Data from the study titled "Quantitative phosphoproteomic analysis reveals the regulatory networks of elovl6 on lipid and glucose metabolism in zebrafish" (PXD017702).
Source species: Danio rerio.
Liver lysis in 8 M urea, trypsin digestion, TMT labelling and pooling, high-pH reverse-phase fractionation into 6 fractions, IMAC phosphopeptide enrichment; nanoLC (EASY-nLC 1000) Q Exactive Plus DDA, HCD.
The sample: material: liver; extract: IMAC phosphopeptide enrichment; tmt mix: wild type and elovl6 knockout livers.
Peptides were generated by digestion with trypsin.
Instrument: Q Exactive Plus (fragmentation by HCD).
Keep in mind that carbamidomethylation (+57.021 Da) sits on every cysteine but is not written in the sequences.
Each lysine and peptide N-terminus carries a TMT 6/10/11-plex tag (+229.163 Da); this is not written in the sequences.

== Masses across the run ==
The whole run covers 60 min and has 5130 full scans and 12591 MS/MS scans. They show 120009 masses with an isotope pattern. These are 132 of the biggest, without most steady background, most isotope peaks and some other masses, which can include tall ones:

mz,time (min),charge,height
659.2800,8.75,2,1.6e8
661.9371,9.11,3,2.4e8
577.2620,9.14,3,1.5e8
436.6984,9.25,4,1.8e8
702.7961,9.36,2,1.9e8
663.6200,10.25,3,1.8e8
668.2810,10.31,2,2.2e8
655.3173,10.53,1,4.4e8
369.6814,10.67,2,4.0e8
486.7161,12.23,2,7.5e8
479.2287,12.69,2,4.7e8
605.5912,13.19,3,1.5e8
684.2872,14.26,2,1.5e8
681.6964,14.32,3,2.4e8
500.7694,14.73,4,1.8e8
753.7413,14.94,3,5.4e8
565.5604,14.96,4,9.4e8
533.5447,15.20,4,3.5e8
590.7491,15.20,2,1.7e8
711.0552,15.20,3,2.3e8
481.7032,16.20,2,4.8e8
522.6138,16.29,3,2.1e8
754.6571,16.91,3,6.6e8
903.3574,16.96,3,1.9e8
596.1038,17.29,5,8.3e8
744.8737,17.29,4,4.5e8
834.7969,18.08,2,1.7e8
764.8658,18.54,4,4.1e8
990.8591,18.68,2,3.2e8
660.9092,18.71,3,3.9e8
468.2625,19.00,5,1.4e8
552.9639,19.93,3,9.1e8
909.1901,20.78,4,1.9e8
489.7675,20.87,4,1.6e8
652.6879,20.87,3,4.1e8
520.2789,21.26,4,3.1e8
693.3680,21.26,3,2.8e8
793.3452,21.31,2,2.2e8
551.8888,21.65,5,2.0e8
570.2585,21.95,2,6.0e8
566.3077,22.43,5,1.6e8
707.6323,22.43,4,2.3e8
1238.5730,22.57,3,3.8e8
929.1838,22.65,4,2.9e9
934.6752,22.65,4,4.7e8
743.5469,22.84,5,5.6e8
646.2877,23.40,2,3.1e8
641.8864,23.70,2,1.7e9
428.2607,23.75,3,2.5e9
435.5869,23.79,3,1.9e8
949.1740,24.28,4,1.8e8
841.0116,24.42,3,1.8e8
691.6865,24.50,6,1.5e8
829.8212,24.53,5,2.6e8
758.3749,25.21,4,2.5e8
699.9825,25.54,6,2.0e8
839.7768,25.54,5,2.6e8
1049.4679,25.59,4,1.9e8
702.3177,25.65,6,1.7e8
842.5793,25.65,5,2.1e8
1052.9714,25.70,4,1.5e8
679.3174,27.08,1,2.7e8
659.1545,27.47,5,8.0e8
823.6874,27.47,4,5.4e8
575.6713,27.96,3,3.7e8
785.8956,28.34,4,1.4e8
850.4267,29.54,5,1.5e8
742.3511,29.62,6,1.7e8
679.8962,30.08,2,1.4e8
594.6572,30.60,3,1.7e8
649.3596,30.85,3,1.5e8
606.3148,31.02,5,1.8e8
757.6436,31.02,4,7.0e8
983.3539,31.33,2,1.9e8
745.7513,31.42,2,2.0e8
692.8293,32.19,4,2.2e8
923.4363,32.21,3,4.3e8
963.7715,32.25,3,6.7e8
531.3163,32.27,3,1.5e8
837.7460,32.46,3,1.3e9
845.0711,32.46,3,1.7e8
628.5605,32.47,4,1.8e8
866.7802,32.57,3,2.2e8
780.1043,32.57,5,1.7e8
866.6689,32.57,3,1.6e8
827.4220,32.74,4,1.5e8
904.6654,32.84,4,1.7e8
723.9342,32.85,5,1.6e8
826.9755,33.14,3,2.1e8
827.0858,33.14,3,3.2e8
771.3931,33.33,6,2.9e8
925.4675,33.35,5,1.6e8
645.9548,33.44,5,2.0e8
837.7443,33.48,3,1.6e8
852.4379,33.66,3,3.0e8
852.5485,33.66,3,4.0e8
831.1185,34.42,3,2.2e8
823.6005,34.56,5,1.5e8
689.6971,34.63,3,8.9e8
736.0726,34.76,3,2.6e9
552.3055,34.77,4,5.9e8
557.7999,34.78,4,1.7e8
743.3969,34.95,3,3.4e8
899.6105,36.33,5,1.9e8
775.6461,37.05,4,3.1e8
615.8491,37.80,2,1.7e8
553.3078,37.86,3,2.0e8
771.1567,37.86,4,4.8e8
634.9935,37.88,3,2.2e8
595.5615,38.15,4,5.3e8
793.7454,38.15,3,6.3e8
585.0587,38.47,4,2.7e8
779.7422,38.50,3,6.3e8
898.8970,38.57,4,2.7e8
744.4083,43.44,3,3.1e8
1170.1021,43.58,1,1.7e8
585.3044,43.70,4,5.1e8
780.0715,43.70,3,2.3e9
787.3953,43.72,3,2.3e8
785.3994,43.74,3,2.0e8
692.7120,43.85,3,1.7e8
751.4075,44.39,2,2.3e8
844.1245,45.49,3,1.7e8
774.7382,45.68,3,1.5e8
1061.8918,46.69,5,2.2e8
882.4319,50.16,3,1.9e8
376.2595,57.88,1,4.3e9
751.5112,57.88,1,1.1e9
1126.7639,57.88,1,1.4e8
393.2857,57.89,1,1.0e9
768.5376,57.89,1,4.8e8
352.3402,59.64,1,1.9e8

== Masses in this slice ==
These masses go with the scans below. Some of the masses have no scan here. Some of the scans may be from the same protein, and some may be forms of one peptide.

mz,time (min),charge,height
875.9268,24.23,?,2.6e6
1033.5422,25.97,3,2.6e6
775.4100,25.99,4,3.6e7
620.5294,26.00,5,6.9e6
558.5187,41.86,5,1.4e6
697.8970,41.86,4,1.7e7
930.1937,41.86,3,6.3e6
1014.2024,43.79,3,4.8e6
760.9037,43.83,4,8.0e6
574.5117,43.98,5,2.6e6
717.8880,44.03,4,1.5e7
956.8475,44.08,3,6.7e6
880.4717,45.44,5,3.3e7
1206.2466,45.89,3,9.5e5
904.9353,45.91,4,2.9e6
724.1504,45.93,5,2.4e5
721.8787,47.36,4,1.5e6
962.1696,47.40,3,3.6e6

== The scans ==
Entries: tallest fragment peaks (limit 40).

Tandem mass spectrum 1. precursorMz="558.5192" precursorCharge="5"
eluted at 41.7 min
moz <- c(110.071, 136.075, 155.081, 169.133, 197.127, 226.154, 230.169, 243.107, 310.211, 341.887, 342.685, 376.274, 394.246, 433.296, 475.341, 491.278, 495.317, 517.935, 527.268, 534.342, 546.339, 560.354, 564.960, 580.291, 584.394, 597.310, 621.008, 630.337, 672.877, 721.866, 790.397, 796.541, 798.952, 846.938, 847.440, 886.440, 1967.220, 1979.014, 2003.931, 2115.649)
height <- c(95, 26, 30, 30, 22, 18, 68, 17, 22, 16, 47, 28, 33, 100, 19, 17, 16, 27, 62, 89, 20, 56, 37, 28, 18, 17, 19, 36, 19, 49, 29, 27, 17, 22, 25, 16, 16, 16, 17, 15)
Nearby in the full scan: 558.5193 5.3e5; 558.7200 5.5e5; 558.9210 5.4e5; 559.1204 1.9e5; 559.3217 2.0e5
Labelled peaks: 433.296 (y2) | 110.071 (imm. H) | 534.342 (y3) | 230.169 (tag ion) | 527.268 (b12^3) | 721.866 (b11^2) | 564.960 (b13^3) | 630.337 (b15^3) | 394.246 (y6^2) | 155.081 (int(PG)) | 169.133 (int(PV-CO)) | 790.397 (b12^2) | 580.291 (b8-H2O^2) | 376.274 (y1) | 847.440 (b13^2 iso1) | 310.211 (int(LPV)) | 197.127 (int(PV)) | 846.938 (b13^2) | 672.877 (b11-H3PO4^2) | 597.310 (b14^3)
Proposed sequence: RNS[+79.9663]PIAQTPPAHLPVIPGVTGK - 50%; else RNSPIAQT[+79.9663]PPAHLPVIPGVTGK - 40%
Too few site-determining ions to place the modification firmly.

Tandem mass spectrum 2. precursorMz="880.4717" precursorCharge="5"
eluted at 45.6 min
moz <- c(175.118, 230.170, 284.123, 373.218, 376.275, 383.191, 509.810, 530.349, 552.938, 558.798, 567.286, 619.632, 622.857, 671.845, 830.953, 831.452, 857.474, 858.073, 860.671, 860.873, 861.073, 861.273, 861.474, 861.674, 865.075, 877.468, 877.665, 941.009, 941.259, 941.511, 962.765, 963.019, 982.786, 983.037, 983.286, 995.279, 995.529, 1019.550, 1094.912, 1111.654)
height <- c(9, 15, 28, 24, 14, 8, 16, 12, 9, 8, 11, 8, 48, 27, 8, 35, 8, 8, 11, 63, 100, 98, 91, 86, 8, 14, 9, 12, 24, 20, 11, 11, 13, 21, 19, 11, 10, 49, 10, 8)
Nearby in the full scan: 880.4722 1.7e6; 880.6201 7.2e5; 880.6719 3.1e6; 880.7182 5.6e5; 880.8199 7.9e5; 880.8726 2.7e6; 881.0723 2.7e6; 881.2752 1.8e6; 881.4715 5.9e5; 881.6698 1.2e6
Labelled peaks: 861.073 (parent-H3PO4^5 iso1) | 861.273 (parent-H3PO4^5 iso2) | 861.474 (parent-H3PO4^5 iso3) | 860.873 (parent-H3PO4^5) | 1019.550 (b22^3) | 622.857 (y11-H3PO4^2) | 671.845 (y11^2) | 373.218 (y3) | 509.810 (y9-H3PO4^2) | 230.170 (tag ion) | 1094.912 (b24^3) | 175.118 (y1) | 1111.654 (b9) | 558.798 (y9^2)
Proposed sequence: TVGPVSLIDQGMKPEEESKVEDPEIPRPLS[+79.9663]PTR - 55%

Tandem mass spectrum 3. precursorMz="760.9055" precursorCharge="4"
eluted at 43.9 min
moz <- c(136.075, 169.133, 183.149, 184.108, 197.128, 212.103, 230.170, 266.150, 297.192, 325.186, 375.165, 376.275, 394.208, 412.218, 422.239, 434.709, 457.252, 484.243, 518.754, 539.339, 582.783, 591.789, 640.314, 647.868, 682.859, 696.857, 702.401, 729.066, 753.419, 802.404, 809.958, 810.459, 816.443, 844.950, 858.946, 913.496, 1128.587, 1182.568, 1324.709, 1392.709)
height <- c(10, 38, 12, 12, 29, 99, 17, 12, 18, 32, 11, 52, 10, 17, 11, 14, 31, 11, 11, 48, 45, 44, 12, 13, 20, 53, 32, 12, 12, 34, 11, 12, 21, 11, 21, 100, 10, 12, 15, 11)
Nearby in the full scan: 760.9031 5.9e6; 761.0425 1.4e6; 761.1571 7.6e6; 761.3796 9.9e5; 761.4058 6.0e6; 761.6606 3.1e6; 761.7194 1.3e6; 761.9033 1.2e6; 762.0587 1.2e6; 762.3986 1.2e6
Labelled peaks: 913.496 (y5) | 212.103 (int(PN)) | 696.857 (b10^2) | 376.275 (y1) | 539.339 (y2) | 582.783 (b8-H2O^2) | 591.789 (b8^2) | 169.133 (int(PV-CO)) | 802.404 (b12^2) | 325.186 (int(LPN)) | 702.401 (y3) | 457.252 (y5^2) | 197.128 (int(PV)) | 816.443 (y4) | 858.946 (b13^2) | 230.170 (tag ion) | 412.218 (int(VSQP)) | 1324.709 (y9) | 434.709 (b5^2) | 647.868 (b10-H3PO4^2) | 184.108 (int(PN-CO)) | 753.419 (b12-H3PO4^2) | 810.459 (b13-H3PO4^2 iso1) | 1182.568 (b8) | 518.754 (b7-H2O^2) | 422.239 (int(PLPN)) | 1392.709 (b10) | 375.165 (int(PNY)) | 809.958 (b13-H3PO4^2) | 484.243 (b6^2) | 1128.587 (y7) | 136.075 (imm. Y)
Proposed sequence: RSS[+79.9663]LDVSQPLPNIPVSQPNYYK - 55%; else RS[+79.9663]SLDVSQPLPNIPVSQPNYYK - 40%
Too few site-determining ions to place the modification firmly.

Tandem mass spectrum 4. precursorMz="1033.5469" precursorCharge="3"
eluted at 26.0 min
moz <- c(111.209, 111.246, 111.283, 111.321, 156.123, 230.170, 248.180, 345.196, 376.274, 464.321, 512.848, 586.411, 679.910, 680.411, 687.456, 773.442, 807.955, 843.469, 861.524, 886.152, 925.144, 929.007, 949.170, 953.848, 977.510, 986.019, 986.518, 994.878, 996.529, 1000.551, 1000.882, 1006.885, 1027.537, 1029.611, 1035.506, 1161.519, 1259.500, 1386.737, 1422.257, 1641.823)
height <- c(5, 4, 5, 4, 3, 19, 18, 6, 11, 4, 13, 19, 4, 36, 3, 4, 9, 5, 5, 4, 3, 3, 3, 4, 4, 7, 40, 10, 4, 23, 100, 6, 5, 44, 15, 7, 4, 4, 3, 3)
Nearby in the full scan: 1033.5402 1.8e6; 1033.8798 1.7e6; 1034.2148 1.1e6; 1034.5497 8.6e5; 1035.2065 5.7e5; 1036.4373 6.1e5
Labelled peaks: 1000.882 (parent-H3PO4^3) | 1029.611 (y8) | 986.518 (b13-H3PO4^2) | 680.411 (b6^2) | 586.411 (y3) | 230.170 (tag ion) | 1035.506 (b13^2) | 376.274 (y1) | 807.955 (b9-H3PO4^2) | 345.196 (b1) | 1027.537 (parent-H2O^3) | 861.524 (y6) | 843.469 (b10-H3PO4^2) | 773.442 (b8^2) | 1386.737 (y12) | 687.456 (y4) | 1641.823 (y15-H3PO4) | 929.007 (b12-H3PO4^2)
Proposed sequence: DQGKKDGES[+79.9663]AGNDPASSTPLK - 99%

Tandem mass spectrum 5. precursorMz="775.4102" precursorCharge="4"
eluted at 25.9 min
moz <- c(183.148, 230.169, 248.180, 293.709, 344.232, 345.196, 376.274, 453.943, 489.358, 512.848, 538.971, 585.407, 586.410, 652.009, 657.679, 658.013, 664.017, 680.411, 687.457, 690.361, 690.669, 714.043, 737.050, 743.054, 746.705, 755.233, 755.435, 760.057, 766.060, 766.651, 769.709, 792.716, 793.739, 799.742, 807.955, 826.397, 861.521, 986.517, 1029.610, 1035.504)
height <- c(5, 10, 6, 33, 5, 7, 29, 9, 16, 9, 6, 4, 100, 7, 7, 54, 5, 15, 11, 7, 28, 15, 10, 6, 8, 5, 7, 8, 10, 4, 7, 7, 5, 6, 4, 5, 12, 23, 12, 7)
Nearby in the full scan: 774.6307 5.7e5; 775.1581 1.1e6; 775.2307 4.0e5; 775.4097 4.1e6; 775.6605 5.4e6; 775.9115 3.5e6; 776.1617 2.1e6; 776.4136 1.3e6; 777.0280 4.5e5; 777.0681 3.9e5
The same neutral mass as scan 4, in a different charge state and at about the same time. Shared peaks include scan 4's b1, b6^2, b13^2, y1, y3, y4, y6 and y8.
Labelled peaks: 586.410 (y3) | 293.709 (y3^2) | 376.274 (y1) | 690.669 (b13^3) | 986.517 (b13-H3PO4^2) | 489.358 (y2) | 680.411 (b6^2) | 861.521 (y6) | 1029.610 (y8) | 687.457 (y4) | 230.169 (tag ion) | 453.943 (b6^3) | 746.705 (b15^3) | 1035.504 (b13^2) | 345.196 (b1) | 344.232 (y4^2) | 807.955 (b9-H3PO4^2)
Proposed sequence: DQGKKDGES[+79.9663]AGNDPASSTPLK - 90%

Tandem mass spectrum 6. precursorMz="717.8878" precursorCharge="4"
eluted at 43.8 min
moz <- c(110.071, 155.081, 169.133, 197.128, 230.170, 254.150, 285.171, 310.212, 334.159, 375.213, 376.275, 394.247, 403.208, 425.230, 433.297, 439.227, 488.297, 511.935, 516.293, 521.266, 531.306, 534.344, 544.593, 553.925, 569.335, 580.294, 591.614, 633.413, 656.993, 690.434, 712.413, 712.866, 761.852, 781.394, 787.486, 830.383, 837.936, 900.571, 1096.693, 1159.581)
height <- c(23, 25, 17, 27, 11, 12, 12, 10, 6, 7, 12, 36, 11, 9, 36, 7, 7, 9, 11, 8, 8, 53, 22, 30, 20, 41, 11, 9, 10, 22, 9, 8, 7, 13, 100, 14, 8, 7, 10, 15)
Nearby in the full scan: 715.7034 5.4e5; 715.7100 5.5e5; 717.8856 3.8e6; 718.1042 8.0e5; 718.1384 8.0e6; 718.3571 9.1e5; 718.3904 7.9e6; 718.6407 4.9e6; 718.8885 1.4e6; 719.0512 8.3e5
Labelled peaks: 787.486 (y6) | 534.344 (y3) | 580.294 (b8-H3PO4^2) | 394.247 (y6^2) | 433.297 (y2) | 553.925 (b12^3) | 197.128 (int(PV)) | 155.081 (int(PG)) | 110.071 (imm. H) | 690.434 (y5) | 569.335 (b3-H3PO4) | 169.133 (int(PV-CO)) | 1159.581 (b8-H3PO4) | 830.383 (b12^2) | 781.394 (b12-H3PO4^2) | 285.171 (b3-H3PO4^2) | 254.150 (int(PGV)) | 376.275 (y1) | 230.170 (tag ion) | 516.293 (int(PPAHL)) | 403.208 (int(PPAH)) | 591.614 (b13^3) | 1096.693 (y9) | 656.993 (b15^3) | 310.212 (int(LPV)) | 633.413 (y4) | 837.936 (b13-H3PO4^2) | 712.866 (b11-H3PO4^2) | 900.571 (y7) | 439.227 (b5^2) | 761.852 (b11^2) | 334.159 (b3^2)
Proposed sequence: RNS[+79.9663]PIAQT[+79.9663]PPAHLPVIPGVTGK - 99%

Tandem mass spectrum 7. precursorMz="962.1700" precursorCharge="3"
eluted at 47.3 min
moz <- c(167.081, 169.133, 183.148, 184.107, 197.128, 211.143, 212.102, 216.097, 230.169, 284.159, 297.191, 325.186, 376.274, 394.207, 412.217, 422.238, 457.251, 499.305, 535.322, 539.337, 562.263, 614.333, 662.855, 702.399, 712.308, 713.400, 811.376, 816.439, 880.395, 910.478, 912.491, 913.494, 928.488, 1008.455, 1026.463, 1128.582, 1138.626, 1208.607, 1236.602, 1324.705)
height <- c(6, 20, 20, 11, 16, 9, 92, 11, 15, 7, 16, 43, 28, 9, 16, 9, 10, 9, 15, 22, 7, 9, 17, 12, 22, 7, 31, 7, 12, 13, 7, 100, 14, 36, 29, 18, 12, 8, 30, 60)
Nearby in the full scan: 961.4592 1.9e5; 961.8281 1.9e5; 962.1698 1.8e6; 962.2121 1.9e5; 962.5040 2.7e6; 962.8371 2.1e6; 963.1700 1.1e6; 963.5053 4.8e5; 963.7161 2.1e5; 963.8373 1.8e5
Labelled peaks: 913.494 (y5) | 212.102 (int(PN)) | 1324.705 (y9) | 325.186 (int(LPN)) | 1008.455 (b7-H2O) | 811.376 (b5) | 1236.602 (b9) | 1026.463 (b7) | 376.274 (y1) | 539.337 (y2) | 712.308 (b4) | 169.133 (int(PV-CO)) | 183.148 (int(PL-CO)) | 1128.582 (y7) | 662.855 (y9^2) | 197.128 (int(PV)) | 412.217 (int(VSQP)) | 230.169 (tag ion) | 535.322 (int(PLPNI)) | 928.488 (b7-H3PO4) | 1138.626 (b9-H3PO4) | 880.395 (b6-H2O) | 702.399 (y3) | 184.107 (int(PN-CO)) | 216.097 (int(SQ)) | 457.251 (y5^2) | 422.238 (int(PLPN)) | 614.333 (y8^2) | 211.143 (int(PL)) | 499.305 (b3-H3PO4) | 1208.607 (a9) | 816.439 (y4) | 713.400 (b5-H3PO4) | 284.159 (int(PVS))
Proposed sequence: SS[+79.9663]LDVSQPLPNIPVSQPNYYK - 75%; else S[+79.9663]SLDVSQPLPNIPVSQPNYYK - 25%
Too few site-determining ions to place the modification firmly.

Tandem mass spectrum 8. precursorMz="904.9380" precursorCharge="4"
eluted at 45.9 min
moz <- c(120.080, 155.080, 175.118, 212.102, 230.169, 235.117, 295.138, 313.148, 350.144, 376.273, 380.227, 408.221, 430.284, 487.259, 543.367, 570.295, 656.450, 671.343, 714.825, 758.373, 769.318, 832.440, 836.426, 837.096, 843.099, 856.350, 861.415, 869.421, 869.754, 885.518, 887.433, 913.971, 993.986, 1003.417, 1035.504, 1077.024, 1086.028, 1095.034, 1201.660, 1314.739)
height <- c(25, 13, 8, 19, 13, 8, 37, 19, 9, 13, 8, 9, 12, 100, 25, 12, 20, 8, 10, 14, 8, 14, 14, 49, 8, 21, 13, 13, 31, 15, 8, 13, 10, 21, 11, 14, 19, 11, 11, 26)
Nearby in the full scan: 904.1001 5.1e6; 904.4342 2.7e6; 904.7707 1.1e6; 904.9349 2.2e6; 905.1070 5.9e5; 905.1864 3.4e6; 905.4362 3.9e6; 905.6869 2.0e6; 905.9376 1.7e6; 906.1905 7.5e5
Labelled peaks: 487.259 (y5) | 1314.739 (b10) | 543.367 (b3) | 120.080 (imm. F) | 856.350 (y8) | 1003.417 (y9) | 656.450 (b4) | 1086.028 (b17-H2O^2) | 212.102 (int(PGG)) | 313.148 (int(TPGG)) | 885.518 (b6) | 832.440 (b13^2) | 758.373 (y8-H3PO4) | 155.080 (int(PG)) | 913.971 (b14^2) | 230.169 (tag ion) | 570.295 (y6-H3PO4) | 430.284 (b2) | 1035.504 (b16-H2O^2) | 1095.034 (b17^2) | 1201.660 (b9) | 714.825 (y14^2) | 993.986 (b15^2) | 350.144 (int(PHD)) | 235.117 (int(PH)) | 769.318 (y7) | 671.343 (y7-H3PO4) | 175.118 (y1)
Proposed sequence: TVLINDSTQLPHDYCTTPGGTLFSTT[+79.9663]PGGTR - 95%

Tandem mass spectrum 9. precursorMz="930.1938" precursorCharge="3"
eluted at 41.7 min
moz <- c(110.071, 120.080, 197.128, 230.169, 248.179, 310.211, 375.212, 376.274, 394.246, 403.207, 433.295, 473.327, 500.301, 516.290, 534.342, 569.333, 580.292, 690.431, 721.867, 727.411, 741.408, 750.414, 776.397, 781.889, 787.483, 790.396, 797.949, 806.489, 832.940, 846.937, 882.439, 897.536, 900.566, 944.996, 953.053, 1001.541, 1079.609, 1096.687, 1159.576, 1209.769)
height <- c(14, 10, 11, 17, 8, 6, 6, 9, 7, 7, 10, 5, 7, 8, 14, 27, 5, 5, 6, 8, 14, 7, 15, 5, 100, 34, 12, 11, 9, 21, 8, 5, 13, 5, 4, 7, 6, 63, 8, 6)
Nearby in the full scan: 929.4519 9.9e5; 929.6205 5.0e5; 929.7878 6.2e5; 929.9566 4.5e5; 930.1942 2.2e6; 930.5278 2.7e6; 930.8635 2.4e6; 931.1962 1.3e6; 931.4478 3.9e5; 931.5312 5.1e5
Against scan 6, the neutral mass is about 79.96 Da lighter. Shared peaks include scan 6's y1, y2, y3, y5, y6, y6^2, y7 and y9. Shifted by that mass, divided by the ion's charge: that scan's b11^2 to 721.867, b12^2 to 790.396.
Labelled peaks: 787.483 (y6) | 1096.687 (y9) | 790.396 (b12^2) | 569.333 (b3-H3PO4) | 846.937 (b13^2) | 230.169 (tag ion) | 110.071 (imm. H) | 741.408 (b12-H3PO4^2) | 534.342 (y3) | 900.566 (y7) | 797.949 (b13-H3PO4^2) | 806.489 (y14^2) | 197.128 (int(PV)) | 433.295 (y2) | 376.274 (y1) | 516.290 (int(PPAHL)) | 1159.576 (b8-H2O) | 394.246 (y6^2) | 403.207 (int(PPAH)) | 1001.541 (b16^2) | 310.211 (int(LPV)) | 721.867 (b11^2) | 1209.769 (y10) | 1079.609 (b8-H3PO4) | 690.431 (y5) | 580.292 (b8-H2O^2) | 897.536 (parent-H3PO4^3) | 944.996 (b15^2) | 781.889 (b12-NH3^2)
Proposed sequence: RNS[+79.9663]PIAQTPPAHLPVIPGVTGK - 90%; else RNSPIAQT[+79.9663]PPAHLPVIPGVTGK - 10%
Too few site-determining ions to place the modification firmly.

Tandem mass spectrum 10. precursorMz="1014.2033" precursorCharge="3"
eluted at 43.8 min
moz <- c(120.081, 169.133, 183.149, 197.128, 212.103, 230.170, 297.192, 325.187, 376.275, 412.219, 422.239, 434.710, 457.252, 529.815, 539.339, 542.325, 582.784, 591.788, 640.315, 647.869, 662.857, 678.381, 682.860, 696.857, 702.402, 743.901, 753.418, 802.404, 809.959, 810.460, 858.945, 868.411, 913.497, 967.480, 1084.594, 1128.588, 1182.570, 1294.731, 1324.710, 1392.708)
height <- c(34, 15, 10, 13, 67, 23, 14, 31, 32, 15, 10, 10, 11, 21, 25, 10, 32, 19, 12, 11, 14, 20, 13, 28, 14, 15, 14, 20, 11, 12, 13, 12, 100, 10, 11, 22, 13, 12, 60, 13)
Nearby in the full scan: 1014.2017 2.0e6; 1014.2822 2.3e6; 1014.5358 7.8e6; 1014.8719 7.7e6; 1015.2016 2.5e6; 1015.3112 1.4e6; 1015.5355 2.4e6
Labelled peaks: 913.497 (y5) | 212.103 (int(PN)) | 1324.710 (y9) | 376.275 (y1) | 582.784 (b8-H2O^2) | 325.187 (int(LPN)) | 696.857 (b10^2) | 539.339 (y2) | 230.170 (tag ion) | 1128.588 (y7) | 802.404 (b12^2) | 591.788 (b8^2) | 412.219 (int(VSQP)) | 169.133 (int(PV-CO)) | 662.857 (y9^2) | 753.418 (b12-H3PO4^2) | 702.402 (y3) | 1182.570 (b8) | 1392.708 (b10) | 858.945 (b13^2) | 197.128 (int(PV)) | 1294.731 (b10-H3PO4) | 868.411 (b5) | 810.460 (b13-H3PO4^2 iso1) | 640.315 (b9^2) | 457.252 (y5^2) | 1084.594 (b8-H3PO4) | 647.869 (b10-H3PO4^2) | 809.959 (b13-H3PO4^2) | 434.710 (b5^2) | 967.480 (b6) | 422.239 (int(PLPN)) | 542.325 (b3-H3PO4)
Proposed sequence: RSS[+79.9663]LDVSQPLPNIPVSQPNYYK - 55%; else RS[+79.9663]SLDVSQPLPNIPVSQPNYYK - 45%
Too few site-determining ions to place the modification firmly.

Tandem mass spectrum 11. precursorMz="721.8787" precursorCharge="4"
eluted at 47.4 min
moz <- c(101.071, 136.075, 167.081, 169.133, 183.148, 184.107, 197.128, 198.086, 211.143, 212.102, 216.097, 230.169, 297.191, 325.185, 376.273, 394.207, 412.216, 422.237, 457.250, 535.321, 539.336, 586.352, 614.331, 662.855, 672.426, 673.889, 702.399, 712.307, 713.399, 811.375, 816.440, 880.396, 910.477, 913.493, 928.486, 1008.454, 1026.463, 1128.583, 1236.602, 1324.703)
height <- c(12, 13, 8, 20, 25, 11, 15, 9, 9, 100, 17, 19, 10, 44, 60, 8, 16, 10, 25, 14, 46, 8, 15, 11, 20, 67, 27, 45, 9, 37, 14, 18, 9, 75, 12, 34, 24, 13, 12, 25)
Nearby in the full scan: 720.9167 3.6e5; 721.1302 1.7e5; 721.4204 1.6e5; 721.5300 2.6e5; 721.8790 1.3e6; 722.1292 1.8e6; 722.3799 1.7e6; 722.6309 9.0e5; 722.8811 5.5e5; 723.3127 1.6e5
Labelled peaks: 212.102 (int(PN)) | 913.493 (y5) | 376.273 (y1) | 539.336 (y2) | 712.307 (b4) | 325.185 (int(LPN)) | 811.375 (b5) | 1008.454 (b7-H2O) | 702.399 (y3) | 183.148 (int(PL-CO)) | 1324.703 (y9) | 457.250 (y5^2) | 1026.463 (b7) | 169.133 (int(PV-CO)) | 230.169 (tag ion) | 880.396 (b6-H2O) | 216.097 (int(SQ)) | 412.216 (int(VSQP)) | 614.331 (y8^2) | 197.128 (int(PV)) | 816.440 (y4) | 535.321 (int(PLPNI)) | 1128.583 (y7) | 136.075 (imm. Y) | 928.486 (b7-H3PO4) | 101.071 (imm. Q) | 1236.602 (b9) | 662.855 (y9^2) | 184.107 (int(PN-CO)) | 422.237 (int(PLPN)) | 713.399 (b5-H3PO4) | 198.086 (int(SQ-H2O)) | 211.143 (int(PL))
Proposed sequence: SS[+79.9663]LDVSQPLPNIPVSQPNYYK - 75%; else S[+79.9663]SLDVSQPLPNIPVSQPNYYK - 25%
Too few site-determining ions to place the modification firmly.

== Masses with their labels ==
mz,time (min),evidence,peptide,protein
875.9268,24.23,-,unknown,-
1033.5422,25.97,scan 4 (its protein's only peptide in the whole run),DQGKKDGES[+79.9663]AGNDPASSTPLK,si:ch211-132g1.3 (rests on one peptide)
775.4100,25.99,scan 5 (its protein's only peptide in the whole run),DQGKKDGES[+79.9663]AGNDPASSTPLK,si:ch211-132g1.3 (rests on one peptide)
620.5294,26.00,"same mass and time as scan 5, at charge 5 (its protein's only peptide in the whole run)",DQGKKDGES[+79.9663]AGNDPASSTPLK,si:ch211-132g1.3 (rests on one peptide)
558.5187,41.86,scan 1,RNS[+79.9663]PIAQTPPAHLPVIPGVTGK (site uncertain),eif4ebp2
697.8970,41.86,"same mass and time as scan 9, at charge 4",RNS[+79.9663]PIAQTPPAHLPVIPGVTGK (site uncertain),eif4ebp2
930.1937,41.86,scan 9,RNS[+79.9663]PIAQTPPAHLPVIPGVTGK (site uncertain),eif4ebp2
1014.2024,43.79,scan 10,RSS[+79.9663]LDVSQPLPNIPVSQPNYYK (site uncertain),ppp1r13l
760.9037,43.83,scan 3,RSS[+79.9663]LDVSQPLPNIPVSQPNYYK (site uncertain),ppp1r13l
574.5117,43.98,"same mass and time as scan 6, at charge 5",RNS[+79.9663]PIAQT[+79.9663]PPAHLPVIPGVTGK,eif4ebp2
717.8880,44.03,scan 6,RNS[+79.9663]PIAQT[+79.9663]PPAHLPVIPGVTGK,eif4ebp2
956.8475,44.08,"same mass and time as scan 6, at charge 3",RNS[+79.9663]PIAQT[+79.9663]PPAHLPVIPGVTGK,eif4ebp2
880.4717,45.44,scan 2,TVGPVSLIDQGMKPEEESKVEDPEIPRPLS[+79.9663]PTR (uncertain),"ppp1r13l, if the peptide is right"
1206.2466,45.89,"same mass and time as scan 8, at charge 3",TVLINDSTQLPHDYCTTPGGTLFSTT[+79.9663]PGGTR,eif4ebp2
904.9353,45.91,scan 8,TVLINDSTQLPHDYCTTPGGTLFSTT[+79.9663]PGGTR,eif4ebp2
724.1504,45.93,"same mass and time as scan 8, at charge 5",TVLINDSTQLPHDYCTTPGGTLFSTT[+79.9663]PGGTR,eif4ebp2
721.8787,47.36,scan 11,SS[+79.9663]LDVSQPLPNIPVSQPNYYK (site uncertain),ppp1r13l
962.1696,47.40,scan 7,SS[+79.9663]LDVSQPLPNIPVSQPNYYK (site uncertain),ppp1r13l

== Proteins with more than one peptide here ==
- Scans 1, 6, 8 and 9: 2 peptides of Eukaryotic translation initiation factor 4E-binding protein 2 (eif4ebp2, Q6NYL2). These scans cover residues 17-47 and 59-80 of its 113 residues.
- Scans 3, 7, 10 and 11: 2 peptides of Protein phosphatase 1, regulatory subunit 13-like (ppp1r13l, Q1L9A3). These scans cover residues 494-515 of its 789 residues. Scan 2 may belong here too.